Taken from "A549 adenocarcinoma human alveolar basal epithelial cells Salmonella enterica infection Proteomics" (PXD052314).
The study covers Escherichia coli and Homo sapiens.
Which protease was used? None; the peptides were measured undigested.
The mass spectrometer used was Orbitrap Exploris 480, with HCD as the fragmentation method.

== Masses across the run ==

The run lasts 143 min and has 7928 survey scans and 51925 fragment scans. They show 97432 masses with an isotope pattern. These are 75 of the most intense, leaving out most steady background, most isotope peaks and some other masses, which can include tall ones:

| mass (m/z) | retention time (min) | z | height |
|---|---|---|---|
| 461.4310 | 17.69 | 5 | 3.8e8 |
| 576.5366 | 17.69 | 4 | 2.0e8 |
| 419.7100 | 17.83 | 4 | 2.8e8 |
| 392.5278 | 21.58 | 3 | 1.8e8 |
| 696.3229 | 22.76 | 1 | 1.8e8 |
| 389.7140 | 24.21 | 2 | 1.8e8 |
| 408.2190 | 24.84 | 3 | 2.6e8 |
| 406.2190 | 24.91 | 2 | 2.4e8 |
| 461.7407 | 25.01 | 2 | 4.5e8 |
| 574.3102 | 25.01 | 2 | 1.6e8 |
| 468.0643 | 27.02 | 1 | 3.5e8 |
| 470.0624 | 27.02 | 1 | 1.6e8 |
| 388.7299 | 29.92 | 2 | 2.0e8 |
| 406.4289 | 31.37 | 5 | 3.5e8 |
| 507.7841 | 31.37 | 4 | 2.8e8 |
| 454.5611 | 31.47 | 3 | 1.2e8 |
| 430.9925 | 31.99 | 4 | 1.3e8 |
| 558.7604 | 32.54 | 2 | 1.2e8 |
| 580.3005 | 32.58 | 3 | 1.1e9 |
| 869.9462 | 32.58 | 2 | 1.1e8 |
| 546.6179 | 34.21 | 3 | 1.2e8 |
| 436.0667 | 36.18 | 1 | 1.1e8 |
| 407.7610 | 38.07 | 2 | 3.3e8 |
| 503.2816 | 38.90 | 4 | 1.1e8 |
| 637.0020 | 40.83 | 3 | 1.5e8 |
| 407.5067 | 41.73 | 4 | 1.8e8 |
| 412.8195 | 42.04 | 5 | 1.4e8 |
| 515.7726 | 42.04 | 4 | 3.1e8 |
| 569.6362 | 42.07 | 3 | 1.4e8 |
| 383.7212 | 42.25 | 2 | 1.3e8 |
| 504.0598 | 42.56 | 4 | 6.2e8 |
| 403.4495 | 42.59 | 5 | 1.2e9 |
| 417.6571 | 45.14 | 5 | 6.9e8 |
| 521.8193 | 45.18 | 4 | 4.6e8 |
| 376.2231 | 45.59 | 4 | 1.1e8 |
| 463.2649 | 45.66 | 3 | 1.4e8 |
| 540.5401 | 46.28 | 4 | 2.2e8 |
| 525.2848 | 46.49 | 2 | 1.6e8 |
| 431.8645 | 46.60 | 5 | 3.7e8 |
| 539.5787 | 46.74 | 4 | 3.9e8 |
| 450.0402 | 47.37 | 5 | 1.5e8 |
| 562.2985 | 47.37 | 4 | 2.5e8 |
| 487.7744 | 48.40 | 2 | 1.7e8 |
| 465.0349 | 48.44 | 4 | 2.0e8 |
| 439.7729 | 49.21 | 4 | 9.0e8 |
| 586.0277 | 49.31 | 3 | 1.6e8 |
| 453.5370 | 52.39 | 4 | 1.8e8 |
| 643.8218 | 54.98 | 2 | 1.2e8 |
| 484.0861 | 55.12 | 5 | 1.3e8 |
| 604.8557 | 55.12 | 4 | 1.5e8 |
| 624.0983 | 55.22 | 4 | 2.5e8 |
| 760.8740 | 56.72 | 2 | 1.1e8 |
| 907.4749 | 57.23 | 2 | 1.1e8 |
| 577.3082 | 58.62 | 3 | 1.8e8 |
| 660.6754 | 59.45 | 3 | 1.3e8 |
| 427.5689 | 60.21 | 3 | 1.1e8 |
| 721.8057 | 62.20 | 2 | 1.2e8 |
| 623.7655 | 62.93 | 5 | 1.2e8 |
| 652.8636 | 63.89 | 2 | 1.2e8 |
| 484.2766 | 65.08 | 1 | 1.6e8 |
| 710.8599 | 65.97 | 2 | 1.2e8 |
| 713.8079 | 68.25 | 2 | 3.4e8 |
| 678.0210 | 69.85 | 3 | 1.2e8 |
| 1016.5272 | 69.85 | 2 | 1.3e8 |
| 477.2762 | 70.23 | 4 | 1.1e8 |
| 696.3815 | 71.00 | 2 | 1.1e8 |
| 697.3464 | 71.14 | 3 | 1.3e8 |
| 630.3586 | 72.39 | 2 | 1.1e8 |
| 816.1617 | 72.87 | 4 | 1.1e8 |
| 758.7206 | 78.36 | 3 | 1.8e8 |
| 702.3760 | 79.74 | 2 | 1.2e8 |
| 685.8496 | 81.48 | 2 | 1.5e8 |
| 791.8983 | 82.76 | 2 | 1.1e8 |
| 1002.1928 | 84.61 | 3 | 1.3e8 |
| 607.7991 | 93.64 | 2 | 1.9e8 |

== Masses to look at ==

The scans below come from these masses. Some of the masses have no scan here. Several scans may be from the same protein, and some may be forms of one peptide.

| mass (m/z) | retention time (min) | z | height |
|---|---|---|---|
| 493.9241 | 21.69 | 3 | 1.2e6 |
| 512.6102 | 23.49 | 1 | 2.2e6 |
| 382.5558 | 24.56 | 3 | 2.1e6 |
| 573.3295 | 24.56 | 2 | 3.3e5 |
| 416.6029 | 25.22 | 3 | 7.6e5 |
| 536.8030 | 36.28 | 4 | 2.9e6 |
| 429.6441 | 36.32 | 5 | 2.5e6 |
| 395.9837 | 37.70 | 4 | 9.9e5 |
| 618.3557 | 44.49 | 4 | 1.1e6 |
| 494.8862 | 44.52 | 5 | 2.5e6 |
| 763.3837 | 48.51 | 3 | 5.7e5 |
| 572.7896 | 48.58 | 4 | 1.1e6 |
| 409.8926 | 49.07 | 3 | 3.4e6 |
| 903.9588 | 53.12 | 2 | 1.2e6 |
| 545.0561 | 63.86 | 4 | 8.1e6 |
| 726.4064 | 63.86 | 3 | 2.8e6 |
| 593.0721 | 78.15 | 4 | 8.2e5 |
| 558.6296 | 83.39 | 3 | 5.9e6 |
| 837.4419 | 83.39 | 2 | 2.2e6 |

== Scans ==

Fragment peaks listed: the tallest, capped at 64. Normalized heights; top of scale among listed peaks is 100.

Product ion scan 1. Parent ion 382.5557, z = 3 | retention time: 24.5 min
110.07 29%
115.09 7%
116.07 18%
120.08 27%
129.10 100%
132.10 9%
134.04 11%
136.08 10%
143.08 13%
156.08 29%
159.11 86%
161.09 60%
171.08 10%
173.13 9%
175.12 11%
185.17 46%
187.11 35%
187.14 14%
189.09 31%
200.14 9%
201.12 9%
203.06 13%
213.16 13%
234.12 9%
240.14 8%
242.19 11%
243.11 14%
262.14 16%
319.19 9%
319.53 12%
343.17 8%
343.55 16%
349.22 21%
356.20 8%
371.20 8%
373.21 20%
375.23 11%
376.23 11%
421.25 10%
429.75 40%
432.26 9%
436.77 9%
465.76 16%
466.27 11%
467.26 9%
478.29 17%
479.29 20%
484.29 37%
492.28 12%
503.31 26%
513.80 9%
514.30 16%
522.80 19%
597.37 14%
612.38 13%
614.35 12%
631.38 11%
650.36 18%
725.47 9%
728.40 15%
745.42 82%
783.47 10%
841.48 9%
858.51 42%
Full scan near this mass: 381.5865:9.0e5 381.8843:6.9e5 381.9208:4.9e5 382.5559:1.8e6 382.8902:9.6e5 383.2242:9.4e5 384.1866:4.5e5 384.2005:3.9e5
Possible sequences:
1) TSVINQKLKD: almost certain
Protein: L-lactate dehydrogenase B chain (LDHB, P07195)
Annotation: 134.04 is y1 +D; 262.14 is y2 +K; 375.23 is y3 +L; 631.38 is y5 +QK; 745.42 is y6 +N; 373.21 is y6²⁺; 858.51 is y7 +I; 429.75 is y7²⁺; 479.29 is y8²⁺ +V; 522.80 is y9²⁺ +S; 189.09 is b2 +TS; 614.35 is y5-NH3; 728.40 is y6-NH3; 841.48 is y7-NH3; 421.25 is y7-NH3²⁺; 513.80 is y9-H2O²⁺; 171.08 is b2-H2O; 161.09 is a2; 356.20 is int INQ; 371.20 is int NQK; 484.29 is int INQK

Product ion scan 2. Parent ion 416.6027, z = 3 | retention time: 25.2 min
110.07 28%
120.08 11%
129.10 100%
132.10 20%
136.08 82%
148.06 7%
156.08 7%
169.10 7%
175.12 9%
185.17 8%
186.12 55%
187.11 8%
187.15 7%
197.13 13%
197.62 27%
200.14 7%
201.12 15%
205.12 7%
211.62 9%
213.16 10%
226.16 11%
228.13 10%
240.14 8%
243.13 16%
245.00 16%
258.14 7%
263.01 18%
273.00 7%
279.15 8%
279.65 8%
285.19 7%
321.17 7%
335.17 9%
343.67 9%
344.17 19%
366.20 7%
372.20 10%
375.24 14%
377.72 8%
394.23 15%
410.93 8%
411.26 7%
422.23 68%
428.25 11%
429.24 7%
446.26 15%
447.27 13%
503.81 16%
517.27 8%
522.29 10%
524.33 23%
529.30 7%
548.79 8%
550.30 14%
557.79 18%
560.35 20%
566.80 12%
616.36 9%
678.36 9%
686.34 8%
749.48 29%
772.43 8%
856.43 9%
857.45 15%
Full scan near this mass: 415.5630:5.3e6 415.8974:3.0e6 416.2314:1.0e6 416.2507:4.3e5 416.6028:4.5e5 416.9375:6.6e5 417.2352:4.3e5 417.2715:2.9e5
Possible sequences:
1) KLSGLPKHRVI: highly likely
Protein: L-lactate dehydrogenase B chain (LDHB, P07195)
Annotation: 132.10 is y1 +I; 524.33 is y4 +HRV; 749.48 is y6 +PK; 375.24 is y6²⁺; 503.81 is y9²⁺ +SGL; 560.35 is y10²⁺ +L; 213.16 is y2-H2O; 410.93 is parent-NH3³⁺; 110.07 is Imm-H

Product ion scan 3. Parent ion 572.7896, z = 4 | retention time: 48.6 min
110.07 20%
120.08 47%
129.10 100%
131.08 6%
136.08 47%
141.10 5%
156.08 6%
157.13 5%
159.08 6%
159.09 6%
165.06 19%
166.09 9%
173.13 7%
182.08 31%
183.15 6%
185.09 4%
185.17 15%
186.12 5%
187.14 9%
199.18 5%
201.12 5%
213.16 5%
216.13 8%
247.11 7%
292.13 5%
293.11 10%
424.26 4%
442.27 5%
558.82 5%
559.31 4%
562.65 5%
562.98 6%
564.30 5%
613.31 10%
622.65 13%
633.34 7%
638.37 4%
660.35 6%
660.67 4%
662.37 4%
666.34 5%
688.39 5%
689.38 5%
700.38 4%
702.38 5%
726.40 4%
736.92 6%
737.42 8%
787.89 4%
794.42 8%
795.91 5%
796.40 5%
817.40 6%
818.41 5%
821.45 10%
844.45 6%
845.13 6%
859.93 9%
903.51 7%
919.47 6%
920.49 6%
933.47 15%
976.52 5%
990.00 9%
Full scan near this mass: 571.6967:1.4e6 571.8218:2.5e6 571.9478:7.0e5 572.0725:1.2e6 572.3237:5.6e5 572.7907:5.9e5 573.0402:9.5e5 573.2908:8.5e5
Possible sequences:
1) KYWTSKPEPSTREQFLQY: highly likely
Protein: Tripartite motif-containing protein 16-like protein (TRIM16L, Q309B1) (or a close relative)
Annotation: 182.08 is y1 +Y; 666.34 is y16³⁺; 794.42 is b6; 795.91 is b13²⁺; 859.93 is b14²⁺ +Q; 933.47 is b15²⁺ +F; 622.65 is b15³⁺; 990.00 is b16²⁺ +L; 660.35 is b16³⁺; 292.13 is y2-H2O; 293.11 is y2-NH3; 120.08 is Imm-F; 136.08 is Imm-Y; 159.09 is Imm-W; 796.40 is b13²⁺ isotope

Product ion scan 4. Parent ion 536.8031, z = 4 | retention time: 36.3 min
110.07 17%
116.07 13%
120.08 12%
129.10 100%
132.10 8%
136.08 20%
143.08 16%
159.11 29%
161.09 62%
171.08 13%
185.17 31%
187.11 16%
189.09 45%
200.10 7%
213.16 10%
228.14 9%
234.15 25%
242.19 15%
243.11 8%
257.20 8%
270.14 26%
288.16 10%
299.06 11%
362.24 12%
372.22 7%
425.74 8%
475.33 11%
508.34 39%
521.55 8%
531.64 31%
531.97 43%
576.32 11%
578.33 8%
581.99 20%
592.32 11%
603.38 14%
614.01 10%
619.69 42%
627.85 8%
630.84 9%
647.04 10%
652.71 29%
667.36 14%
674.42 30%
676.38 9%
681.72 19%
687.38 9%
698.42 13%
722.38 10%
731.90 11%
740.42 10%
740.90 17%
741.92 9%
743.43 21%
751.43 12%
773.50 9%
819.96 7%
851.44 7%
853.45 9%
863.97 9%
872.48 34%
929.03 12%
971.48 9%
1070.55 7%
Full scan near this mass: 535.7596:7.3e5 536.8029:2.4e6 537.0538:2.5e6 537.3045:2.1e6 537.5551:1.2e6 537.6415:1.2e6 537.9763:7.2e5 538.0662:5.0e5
Relative to scan 1, this peptide measures about 998.54 Da heavier. Recurring here: scan 1's b2. Shifted by that mass, divided by the ion's charge: scan 1's y6²⁺ to 872.48 (y15²⁺ here), y7²⁺ to 929.03 (y16²⁺ here).
Possible sequences:
1) TSVINQKLKDDEVAQLKKS: almost certain
Protein: L-lactate dehydrogenase B chain (LDHB, P07195)
Annotation: 234.15 is y2 +KS; 362.24 is y3 +K; 475.33 is y4 +L; 159.11 is y4³⁺; 603.38 is y5 +Q; 674.42 is y6 +A; 773.50 is y7 +V; 630.84 is y11²⁺; 687.38 is y12²⁺ +L; 751.43 is y13²⁺ +K; 872.48 is y15²⁺ +NQ; 581.99 is y15³⁺; 929.03 is y16²⁺ +I; 619.69 is y16³⁺; 652.71 is y17³⁺ +V; 681.72 is y18³⁺ +S; 189.09 is b2 +TS; 288.16 is b3 +V; 863.97 is y15-NH3²⁺; 171.08 is b2-H2O; 270.14 is b3-H2O; 161.09 is a2; 185.17 is int VI-CO; 187.11 is int SV; 200.10 is int AQ; 213.16 is int VI; 228.14 is int IN; 242.19 is int KL; 243.11 is int NQ; 257.20 is int KK

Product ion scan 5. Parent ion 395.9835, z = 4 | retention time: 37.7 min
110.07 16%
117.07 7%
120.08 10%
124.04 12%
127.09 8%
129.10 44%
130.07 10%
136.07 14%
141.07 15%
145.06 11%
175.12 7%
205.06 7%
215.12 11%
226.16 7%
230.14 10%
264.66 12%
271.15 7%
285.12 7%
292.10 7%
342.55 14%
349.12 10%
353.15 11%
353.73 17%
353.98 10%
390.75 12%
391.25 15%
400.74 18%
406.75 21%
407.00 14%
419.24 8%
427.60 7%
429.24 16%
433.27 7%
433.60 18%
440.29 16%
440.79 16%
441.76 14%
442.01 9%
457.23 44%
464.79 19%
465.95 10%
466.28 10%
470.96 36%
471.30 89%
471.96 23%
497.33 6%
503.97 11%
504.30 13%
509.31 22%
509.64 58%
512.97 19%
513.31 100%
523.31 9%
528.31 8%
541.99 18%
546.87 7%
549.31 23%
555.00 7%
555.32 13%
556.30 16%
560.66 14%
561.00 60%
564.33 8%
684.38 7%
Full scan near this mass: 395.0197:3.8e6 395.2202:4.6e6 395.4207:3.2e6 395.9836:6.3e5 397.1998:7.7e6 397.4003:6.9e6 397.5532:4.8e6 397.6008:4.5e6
Possible sequences:
1) RNWVPKVLEQRR: almost certain
Protein: Sorting nexin-24 (SNX24, Q9Y343)
Annotation: 175.12 is y1 +R; 230.14 is y3²⁺ +QR; 400.74 is y6²⁺ +VLE; 464.79 is y7²⁺ +K; 513.31 is y8²⁺ +P; 342.55 is y8³⁺; 271.15 is b2 +RN; 457.23 is b3 +W; 556.30 is b4 +V; 684.38 is y5-NH3; 429.24 is a3; 528.31 is a4

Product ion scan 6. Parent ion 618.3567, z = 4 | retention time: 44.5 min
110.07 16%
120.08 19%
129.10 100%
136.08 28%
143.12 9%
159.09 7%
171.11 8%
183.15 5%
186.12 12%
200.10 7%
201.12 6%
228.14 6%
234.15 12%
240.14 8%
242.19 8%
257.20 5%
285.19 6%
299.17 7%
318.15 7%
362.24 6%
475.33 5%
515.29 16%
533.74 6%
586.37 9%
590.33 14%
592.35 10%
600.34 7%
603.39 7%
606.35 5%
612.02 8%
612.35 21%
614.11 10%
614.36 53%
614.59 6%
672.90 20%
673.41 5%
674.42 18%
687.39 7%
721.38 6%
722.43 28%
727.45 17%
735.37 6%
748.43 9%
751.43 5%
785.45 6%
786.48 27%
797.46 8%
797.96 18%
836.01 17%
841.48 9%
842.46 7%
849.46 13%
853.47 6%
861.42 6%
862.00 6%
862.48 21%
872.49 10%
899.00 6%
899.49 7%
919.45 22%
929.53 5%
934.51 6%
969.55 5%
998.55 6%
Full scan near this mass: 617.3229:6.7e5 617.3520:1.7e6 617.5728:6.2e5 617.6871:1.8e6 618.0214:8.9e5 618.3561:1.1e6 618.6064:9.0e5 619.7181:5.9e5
Relative to scan 4, the neutral mass is about 326.21 Da heavier. The peaks in common include that scan's y2, y3, y4, y5, y6, y12²⁺, y13²⁺ and y15²⁺. Moved by the same mass: scan 4's b2 to 515.29 (b5 here), b3 to 614.36 (b6 here).
Possible sequences:
1) RGLTSVINQKLKDDEVAQLKKS: almost certain
Protein: L-lactate dehydrogenase B chain (LDHB, P07195)
Annotation: 234.15 is y2 +KS; 362.24 is y3 +K; 475.33 is y4 +L; 603.39 is y5 +Q; 674.42 is y6 +A; 687.39 is y12²⁺; 751.43 is y13²⁺ +K; 872.49 is y15²⁺ +NQ; 515.29 is b5; 614.36 is b6 +V; 727.45 is b7 +I; 841.48 is b8 +N; 969.55 is b9 +Q; 849.46 is b15²⁺; 899.00 is b16²⁺ +V; 934.51 is b17²⁺ +A; 998.55 is b18²⁺ +Q; 299.17 is b6-NH3²⁺; 586.37 is a6; 614.11 is parent-NH3⁴⁺

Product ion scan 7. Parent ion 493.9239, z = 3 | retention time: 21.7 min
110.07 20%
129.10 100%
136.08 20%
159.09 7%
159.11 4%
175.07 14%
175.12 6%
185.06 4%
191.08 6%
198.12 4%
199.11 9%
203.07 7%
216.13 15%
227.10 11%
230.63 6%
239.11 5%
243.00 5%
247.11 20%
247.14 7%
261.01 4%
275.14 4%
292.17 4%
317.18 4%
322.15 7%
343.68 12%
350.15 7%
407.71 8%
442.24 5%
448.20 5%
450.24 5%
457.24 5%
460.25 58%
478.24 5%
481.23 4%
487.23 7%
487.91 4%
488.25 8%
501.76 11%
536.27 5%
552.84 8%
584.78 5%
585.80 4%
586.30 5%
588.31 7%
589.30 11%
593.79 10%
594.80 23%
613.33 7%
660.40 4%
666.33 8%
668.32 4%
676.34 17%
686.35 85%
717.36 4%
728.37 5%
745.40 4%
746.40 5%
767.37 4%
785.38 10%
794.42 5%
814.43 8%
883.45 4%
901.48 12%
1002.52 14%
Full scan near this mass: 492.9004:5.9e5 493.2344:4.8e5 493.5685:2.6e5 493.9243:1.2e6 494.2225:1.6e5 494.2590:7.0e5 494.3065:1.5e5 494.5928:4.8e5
Possible sequences:
1) KYWTSKPEPSTR: almost certain
Protein: Tripartite motif-containing protein 16-like protein (TRIM16L, Q309B1) (or a close relative)
Annotation: 175.12 is y1 +R; 460.25 is y4 +PST; 230.63 is y4²⁺; 589.30 is y5 +E; 686.35 is y6 +P; 343.68 is y6²⁺; 901.48 is y8 +SK; 1002.52 is y9 +T; 501.76 is y9²⁺; 594.80 is y10²⁺ +W; 676.34 is y11²⁺ +Y; 292.17 is b2 +KY; 478.24 is b3 +W; 666.33 is b5 +TS; 794.42 is b6 +K; 442.24 is y4-H2O; 585.80 is y10-H2O²⁺; 586.30 is y10-NH3²⁺; 275.14 is b2-NH3; 488.25 is parent-NH3³⁺; 198.12 is int SK-H2O; 199.11 is int PE-CO; 216.13 is int SK; 227.10 is int PE; 317.18 is int TSK; 322.15 is int YW-CO; 350.15 is int YW; 136.08 is Imm-Y; 159.09 is Imm-W

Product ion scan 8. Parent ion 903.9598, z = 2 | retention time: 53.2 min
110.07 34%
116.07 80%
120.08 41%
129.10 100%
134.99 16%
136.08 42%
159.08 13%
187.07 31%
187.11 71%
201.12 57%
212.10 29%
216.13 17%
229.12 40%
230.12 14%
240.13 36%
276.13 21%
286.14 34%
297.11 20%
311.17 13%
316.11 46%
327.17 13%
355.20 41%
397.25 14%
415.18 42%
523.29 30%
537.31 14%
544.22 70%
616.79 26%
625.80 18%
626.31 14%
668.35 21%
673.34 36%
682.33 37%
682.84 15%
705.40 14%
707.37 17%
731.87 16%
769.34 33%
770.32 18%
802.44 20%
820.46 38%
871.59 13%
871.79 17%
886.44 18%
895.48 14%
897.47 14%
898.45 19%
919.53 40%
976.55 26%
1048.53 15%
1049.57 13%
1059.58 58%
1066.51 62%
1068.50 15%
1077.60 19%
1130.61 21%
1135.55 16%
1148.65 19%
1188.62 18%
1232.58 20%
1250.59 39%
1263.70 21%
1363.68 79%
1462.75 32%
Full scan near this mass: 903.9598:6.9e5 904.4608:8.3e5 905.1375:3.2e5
Possible sequences:
1) DLGEEPEKPAPSLVGTAP: almost certain
Protein: Tripartite motif-containing protein 16-like protein (TRIM16L, Q309B1) (or a close relative)
Annotation: 116.07 is y1 +P; 187.11 is y2 +A; 1263.70 is y13; 229.12 is b2 +DL; 286.14 is b3 +G; 415.18 is b4 +E; 544.22 is b5 +E; 770.32 is b7 +PE; 1066.51 is b10 +KPA; 1250.59 is b12 +PS; 625.80 is b12²⁺; 1363.68 is b13 +L; 1462.75 is b14 +V; 731.87 is b14²⁺; 327.17 is y4-H2O; 1232.58 is b12-H2O; 616.79 is b12-H2O²⁺; 673.34 is b13-H2O²⁺; 201.12 is a2; 159.08 is int GT; 187.07 is int GE; 316.11 is int GEE; 355.20 is int PEK; 397.25 is int PSLV; 523.29 is int PEKPA

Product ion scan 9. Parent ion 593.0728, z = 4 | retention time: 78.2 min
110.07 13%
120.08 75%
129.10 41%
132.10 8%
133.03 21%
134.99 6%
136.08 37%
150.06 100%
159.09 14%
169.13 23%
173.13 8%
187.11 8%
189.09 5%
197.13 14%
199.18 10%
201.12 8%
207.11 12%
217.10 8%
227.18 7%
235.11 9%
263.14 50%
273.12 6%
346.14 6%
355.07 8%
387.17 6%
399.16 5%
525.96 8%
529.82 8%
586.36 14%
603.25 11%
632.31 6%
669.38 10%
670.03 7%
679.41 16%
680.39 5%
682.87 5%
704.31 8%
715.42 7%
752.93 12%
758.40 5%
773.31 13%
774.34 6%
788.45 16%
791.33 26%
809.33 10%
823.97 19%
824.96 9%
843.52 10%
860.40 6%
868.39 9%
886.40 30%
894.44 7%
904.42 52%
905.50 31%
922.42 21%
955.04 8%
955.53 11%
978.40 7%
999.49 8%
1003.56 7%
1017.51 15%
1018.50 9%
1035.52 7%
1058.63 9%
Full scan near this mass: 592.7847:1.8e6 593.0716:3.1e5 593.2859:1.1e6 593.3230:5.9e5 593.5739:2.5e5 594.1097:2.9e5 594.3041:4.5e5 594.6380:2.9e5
Possible sequences:
1) FSEPVYAAFWLSKKENAIRI: almost certain
Protein: Tripartite motif-containing protein 16-like protein (TRIM16L, Q309B1) (or a close relative)
Annotation: 132.10 is y1 +I; 586.36 is y5; 715.42 is y6 +E; 843.52 is y7 +K; 1058.63 is y9 +SK; 529.82 is y9²⁺; 679.41 is y11²⁺ +WL; 752.93 is y12²⁺ +F; 788.45 is y13²⁺ +A; 525.96 is y13³⁺; 823.97 is y14²⁺ +A; 905.50 is y15²⁺ +Y; 955.04 is y16²⁺ +V; 1003.56 is y17²⁺ +P; 669.38 is y17³⁺; 235.11 is b2 +FS; 217.10 is b2-H2O; 346.14 is b3-H2O; 207.11 is a2; 120.08 is Imm-F; 136.08 is Imm-Y; 159.09 is Imm-W

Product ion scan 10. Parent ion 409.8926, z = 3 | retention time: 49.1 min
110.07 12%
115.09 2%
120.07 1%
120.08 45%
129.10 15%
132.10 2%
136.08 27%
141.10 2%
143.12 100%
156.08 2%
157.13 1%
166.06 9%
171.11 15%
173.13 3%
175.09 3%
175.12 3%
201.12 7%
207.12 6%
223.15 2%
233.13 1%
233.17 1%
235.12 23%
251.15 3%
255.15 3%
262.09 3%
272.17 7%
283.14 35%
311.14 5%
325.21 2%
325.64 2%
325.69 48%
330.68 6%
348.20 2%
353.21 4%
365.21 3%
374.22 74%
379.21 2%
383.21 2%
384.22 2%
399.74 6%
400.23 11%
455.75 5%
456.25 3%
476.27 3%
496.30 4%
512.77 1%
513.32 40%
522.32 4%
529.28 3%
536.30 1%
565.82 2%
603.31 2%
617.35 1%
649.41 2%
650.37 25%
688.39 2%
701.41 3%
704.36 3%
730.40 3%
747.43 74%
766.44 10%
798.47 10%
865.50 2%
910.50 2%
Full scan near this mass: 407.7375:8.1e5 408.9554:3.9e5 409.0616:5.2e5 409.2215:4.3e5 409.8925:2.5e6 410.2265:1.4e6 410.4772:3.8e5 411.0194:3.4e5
Possible sequences:
1) GIFYPHLQPR: almost certain
Protein: Sorting nexin-24 (SNX24, Q9Y343)
Annotation: 175.12 is y1 +R; 272.17 is y2 +P; 400.23 is y3 +Q; 513.32 is y4 +L; 650.37 is y5 +H; 325.69 is y5²⁺; 747.43 is y6 +P; 374.22 is y6²⁺; 455.75 is y7²⁺ +Y; 529.28 is y8²⁺ +F; 171.11 is b2 +GI; 255.15 is y2-NH3; 383.21 is y3-NH3; 730.40 is y6-NH3; 143.12 is a2; 207.12 is int PH-CO; 223.15 is int HL-CO; 235.12 is int PH; 251.15 is int HL; 283.14 is int FY-CO; 311.14 is int FY; 348.20 is int PHL; 476.27 is int PHLQ; 110.07 is Imm-H; 120.08 is Imm-F; 136.08 is Imm-Y

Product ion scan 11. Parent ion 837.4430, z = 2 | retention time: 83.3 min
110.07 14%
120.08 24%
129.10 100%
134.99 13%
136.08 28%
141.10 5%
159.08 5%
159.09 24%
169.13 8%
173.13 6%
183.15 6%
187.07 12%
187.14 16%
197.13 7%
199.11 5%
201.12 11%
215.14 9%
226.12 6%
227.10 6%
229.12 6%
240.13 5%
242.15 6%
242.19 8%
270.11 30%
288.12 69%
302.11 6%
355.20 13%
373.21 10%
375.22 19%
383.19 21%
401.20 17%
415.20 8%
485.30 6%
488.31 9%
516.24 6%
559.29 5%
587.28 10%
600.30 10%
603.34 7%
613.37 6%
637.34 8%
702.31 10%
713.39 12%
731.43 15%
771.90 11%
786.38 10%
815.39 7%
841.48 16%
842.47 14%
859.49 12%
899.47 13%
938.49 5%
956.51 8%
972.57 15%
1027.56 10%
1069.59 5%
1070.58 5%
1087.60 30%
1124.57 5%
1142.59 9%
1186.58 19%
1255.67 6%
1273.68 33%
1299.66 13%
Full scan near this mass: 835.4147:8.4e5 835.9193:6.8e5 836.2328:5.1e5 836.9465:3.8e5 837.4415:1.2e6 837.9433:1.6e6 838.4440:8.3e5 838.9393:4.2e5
Possible sequences:
1) ADTLWDIQKDLKDL: almost certain
Protein: L-lactate dehydrogenase B chain (LDHB, P07195)
Annotation: 375.22 is y3 +KDL; 488.31 is y4 +L; 603.34 is y5 +D; 731.43 is y6 +K; 859.49 is y7 +Q; 972.57 is y8 +I; 1087.60 is y9 +D; 1273.68 is y10 +W; 637.34 is y10²⁺; 187.07 is b2 +AD; 288.12 is b3 +T; 401.20 is b4 +L; 587.28 is b5 +W; 702.31 is b6 +D; 815.39 is b7 +I; 1186.58 is b10 +QKD; 1299.66 is b11 +L; 771.90 is b13²⁺ +KD; 229.12 is y2-H2O; 841.48 is y7-H2O; 1069.59 is y9-H2O; 1070.58 is y9-NH3; 1255.67 is y10-H2O; 270.11 is b3-H2O; 383.19 is b4-H2O; 159.08 is a2; 373.21 is a4; 559.29 is a5; 187.14 is int TL-CO; 197.13 is int TL-H2O; 215.14 is int TL; 242.15 is int IQ; 242.19 is int LK; 302.11 is int WD; 415.20 is int LWD; 516.24 is int DTLW; 159.09 is Imm-W

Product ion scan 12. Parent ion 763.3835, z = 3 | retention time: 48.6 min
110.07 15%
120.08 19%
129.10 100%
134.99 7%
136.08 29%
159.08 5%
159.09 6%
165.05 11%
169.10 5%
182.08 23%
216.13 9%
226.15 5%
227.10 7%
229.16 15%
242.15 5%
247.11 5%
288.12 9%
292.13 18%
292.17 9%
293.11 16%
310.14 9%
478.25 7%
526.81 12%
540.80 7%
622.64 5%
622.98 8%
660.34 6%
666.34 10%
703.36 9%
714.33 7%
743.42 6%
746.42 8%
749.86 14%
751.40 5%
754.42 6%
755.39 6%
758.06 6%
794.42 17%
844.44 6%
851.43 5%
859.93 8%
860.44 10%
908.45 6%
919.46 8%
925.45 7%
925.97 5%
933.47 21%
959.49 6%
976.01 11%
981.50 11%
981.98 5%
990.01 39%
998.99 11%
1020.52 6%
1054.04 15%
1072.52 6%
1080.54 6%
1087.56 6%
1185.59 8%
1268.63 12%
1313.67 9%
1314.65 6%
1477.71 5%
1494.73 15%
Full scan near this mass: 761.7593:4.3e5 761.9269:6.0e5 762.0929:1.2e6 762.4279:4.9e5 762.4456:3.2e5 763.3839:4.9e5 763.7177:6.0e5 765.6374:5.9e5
Same neutral mass as scan 3, in a different charge state and at about the same time. Shared peaks include that scan's b6, b14²⁺, b15²⁺, b16²⁺, y1 and y16³⁺.
Possible sequences:
1) KYWTSKPEPSTREQFLQY: almost certain
Protein: Tripartite motif-containing protein 16-like protein (TRIM16L, Q309B1) (or a close relative)
Annotation: 182.08 is y1 +Y; 310.14 is y2 +Q; 1268.63 is y10; 1494.73 is y12 +PE; 998.99 is y16²⁺; 666.34 is y16³⁺; 292.17 is b2 +KY; 478.25 is b3 +W; 794.42 is b6 +TSK; 1020.52 is b8 +PE; 859.93 is b14²⁺; 933.47 is b15²⁺ +F; 990.01 is b16²⁺ +L; 1054.04 is b17²⁺ +Q; 292.13 is y2-H2O; 293.11 is y2-NH3; 1477.71 is y12-NH3; 851.43 is b14-NH3²⁺; 981.50 is b16-NH3²⁺; 216.13 is int SK; 226.15 is int KP; 227.10 is int PE; 242.15 is int LQ; 120.08 is Imm-F; 136.08 is Imm-Y; 159.09 is Imm-W

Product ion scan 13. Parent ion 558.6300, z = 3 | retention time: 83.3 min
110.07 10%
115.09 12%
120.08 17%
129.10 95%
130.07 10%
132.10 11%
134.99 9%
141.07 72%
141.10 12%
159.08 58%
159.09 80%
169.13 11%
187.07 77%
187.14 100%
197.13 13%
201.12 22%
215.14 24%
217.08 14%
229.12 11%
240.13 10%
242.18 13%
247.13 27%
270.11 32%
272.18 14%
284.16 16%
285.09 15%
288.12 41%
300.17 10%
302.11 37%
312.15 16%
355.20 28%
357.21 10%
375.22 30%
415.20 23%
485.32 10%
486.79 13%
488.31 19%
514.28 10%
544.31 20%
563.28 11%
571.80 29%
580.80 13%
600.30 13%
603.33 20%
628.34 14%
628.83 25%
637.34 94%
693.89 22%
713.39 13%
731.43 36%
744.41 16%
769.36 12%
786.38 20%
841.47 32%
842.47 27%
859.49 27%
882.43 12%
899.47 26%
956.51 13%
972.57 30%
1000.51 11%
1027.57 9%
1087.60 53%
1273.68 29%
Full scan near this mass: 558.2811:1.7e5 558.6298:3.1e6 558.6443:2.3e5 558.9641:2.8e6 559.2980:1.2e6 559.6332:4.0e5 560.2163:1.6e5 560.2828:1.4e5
The same neutral mass as scan 11, at another charge and at about the same time. Shared peaks include that scan's y4, y5, y6, y7, y8, y9, y10 and y10²⁺.
Possible sequences:
1) ADTLWDIQKDLKDL: almost certain
Protein: L-lactate dehydrogenase B chain (LDHB, P07195)
Annotation: 132.10 is y1 +L; 247.13 is y2 +D; 375.22 is y3 +K; 488.31 is y4 +L; 603.33 is y5 +D; 731.43 is y6 +K; 859.49 is y7 +Q; 972.57 is y8 +I; 486.79 is y8²⁺; 1087.60 is y9 +D; 544.31 is y9²⁺; 1273.68 is y10 +W; 637.34 is y10²⁺; 693.89 is y11²⁺ +L; 744.41 is y12²⁺ +T; 187.07 is b2 +AD; 288.12 is b3 +T; 229.12 is y2-H2O; 357.21 is y3-H2O; 841.47 is y7-H2O; 842.47 is y7-NH3; 628.34 is y10-H2O²⁺; 628.83 is y10-NH3²⁺; 270.11 is b3-H2O; 159.08 is a2; 187.14 is int TL-CO; 197.13 is int TL-H2O; 215.14 is int TL; 217.08 is int DT; 242.18 is int LK; 272.18 is int LW-CO; 300.17 is int LW; 302.11 is int WD; 415.20 is int LWD; 159.09 is Imm-W

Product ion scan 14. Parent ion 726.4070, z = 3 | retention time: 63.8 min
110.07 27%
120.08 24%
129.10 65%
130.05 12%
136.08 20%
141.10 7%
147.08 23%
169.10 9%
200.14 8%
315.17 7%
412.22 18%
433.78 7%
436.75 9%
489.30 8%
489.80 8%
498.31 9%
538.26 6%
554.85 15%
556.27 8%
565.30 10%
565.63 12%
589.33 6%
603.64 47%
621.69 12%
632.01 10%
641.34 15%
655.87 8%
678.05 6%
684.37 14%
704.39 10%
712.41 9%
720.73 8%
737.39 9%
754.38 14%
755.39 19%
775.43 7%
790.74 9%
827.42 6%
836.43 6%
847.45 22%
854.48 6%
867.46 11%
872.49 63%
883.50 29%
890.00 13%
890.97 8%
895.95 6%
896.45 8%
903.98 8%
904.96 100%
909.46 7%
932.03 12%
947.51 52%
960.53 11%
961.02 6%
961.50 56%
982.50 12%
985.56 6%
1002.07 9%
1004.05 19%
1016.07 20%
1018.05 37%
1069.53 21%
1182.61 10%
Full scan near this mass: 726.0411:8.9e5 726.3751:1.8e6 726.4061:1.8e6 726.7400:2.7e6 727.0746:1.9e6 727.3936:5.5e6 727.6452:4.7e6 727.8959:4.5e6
Possible sequences:
1) [Acetyl]-ALKRINKELSDLARDPPAQ: almost certain
Protein: Ubiquitin-conjugating enzyme E2 D3 (UBE2D3, P61077)
Annotation: 147.08 is y1 +Q; 315.17 is y3 +PA; 412.22 is y4 +P; 754.38 is y7 +ARD; 867.46 is y8 +L; 982.50 is y9 +D; 1069.53 is y10 +S; 1182.61 is y11 +L; 433.78 is b7²⁺; 498.31 is b8²⁺ +E; 554.85 is b9²⁺ +L; 655.87 is b11²⁺ +SD; 883.50 is b15²⁺; 932.03 is b16²⁺ +P; 1016.07 is b18²⁺ +PA; 130.05 is y1-NH3; 489.30 is b8-H2O²⁺; 720.73 is parent-NH3³⁺

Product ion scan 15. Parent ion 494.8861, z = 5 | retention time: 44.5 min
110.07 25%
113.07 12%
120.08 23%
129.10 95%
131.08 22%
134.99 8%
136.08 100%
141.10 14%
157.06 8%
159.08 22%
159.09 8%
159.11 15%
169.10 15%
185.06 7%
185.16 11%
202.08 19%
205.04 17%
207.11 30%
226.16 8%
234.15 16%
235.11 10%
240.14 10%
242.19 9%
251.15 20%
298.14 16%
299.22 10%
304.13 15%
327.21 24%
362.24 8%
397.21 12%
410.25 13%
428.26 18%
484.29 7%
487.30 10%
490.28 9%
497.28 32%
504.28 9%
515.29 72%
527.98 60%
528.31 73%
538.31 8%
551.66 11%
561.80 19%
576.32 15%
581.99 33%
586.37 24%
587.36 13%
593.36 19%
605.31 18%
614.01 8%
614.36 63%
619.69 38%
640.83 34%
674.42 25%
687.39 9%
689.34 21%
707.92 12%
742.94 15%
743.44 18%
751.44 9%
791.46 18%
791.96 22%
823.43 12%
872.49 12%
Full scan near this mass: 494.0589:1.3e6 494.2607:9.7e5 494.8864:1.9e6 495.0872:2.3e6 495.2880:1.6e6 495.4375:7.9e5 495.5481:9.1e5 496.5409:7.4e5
Same neutral mass as scan 6, at another charge and at about the same time. Recurring here: scan 6's b5, b6, y2, y3, y6, y12²⁺, y13²⁺ and y15²⁺.
Possible sequences:
1) RGLTSVINQKLKDDEVAQLKKS: almost certain
Protein: L-lactate dehydrogenase B chain (LDHB, P07195)
Annotation: 234.15 is y2 +KS; 362.24 is y3 +K; 159.11 is y4³⁺ +L; 674.42 is y6 +AQ; 687.39 is y12²⁺; 751.44 is y13²⁺ +K; 872.49 is y15²⁺ +NQ; 581.99 is y15³⁺; 619.69 is y16³⁺ +I; 327.21 is b3 +RGL; 428.26 is b4 +T; 515.29 is b5 +S; 614.36 is b6 +V; 410.25 is b4-H2O; 497.28 is b5-H2O; 299.22 is a3; 487.30 is a5; 586.37 is a6; 484.29 is int INQK

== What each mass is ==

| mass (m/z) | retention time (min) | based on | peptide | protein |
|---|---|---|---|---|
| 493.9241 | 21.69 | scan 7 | KYWTSKPEPSTR | TRIM16L (or a close relative) |
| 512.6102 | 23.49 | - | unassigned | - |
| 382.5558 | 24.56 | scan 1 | TSVINQKLKD | LDHB |
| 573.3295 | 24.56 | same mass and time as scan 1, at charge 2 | TSVINQKLKD | LDHB |
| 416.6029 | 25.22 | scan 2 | KLSGLPKHRVI | LDHB |
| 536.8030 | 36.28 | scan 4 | TSVINQKLKDDEVAQLKKS | LDHB |
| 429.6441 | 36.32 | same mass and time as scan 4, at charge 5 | TSVINQKLKDDEVAQLKKS | LDHB |
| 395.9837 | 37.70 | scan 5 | RNWVPKVLEQRR | SNX24 |
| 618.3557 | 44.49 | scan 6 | RGLTSVINQKLKDDEVAQLKKS | LDHB |
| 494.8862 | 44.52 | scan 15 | RGLTSVINQKLKDDEVAQLKKS | LDHB |
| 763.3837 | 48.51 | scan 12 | KYWTSKPEPSTREQFLQY | TRIM16L (or a close relative) |
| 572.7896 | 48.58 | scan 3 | KYWTSKPEPSTREQFLQY | TRIM16L (or a close relative) |
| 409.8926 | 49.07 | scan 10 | GIFYPHLQPR | SNX24 |
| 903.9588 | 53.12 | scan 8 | DLGEEPEKPAPSLVGTAP | TRIM16L (or a close relative) |
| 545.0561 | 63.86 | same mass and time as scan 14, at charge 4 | [Acetyl]-ALKRINKELSDLARDPPAQ | UBE2D3 |
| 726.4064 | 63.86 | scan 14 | [Acetyl]-ALKRINKELSDLARDPPAQ | UBE2D3 |
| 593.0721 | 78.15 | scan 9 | FSEPVYAAFWLSKKENAIRI | TRIM16L (or a close relative) |
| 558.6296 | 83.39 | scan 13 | ADTLWDIQKDLKDL | LDHB |
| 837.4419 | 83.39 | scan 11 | ADTLWDIQKDLKDL | LDHB |

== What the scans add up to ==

- Scans 1, 2, 4, 6, 11, 13 and 15: 5 peptides of L-lactate dehydrogenase B chain (LDHB, P07195). These scans cover residues 150-160 and 299-334 of its 334 residues.
- Scans 3, 7, 8, 9 and 12: 4 peptides of Tripartite motif-containing protein 16-like protein (TRIM16L, Q309B1). These scans cover residues 138-155, 310-329 and 331-348 of its 348 residues. Each could also come from a close relative.
- Scans 5 and 10: 2 peptides of Sorting nexin-24 (SNX24, Q9Y343). These scans cover residues 64-75 and 160-169 of its 169 residues.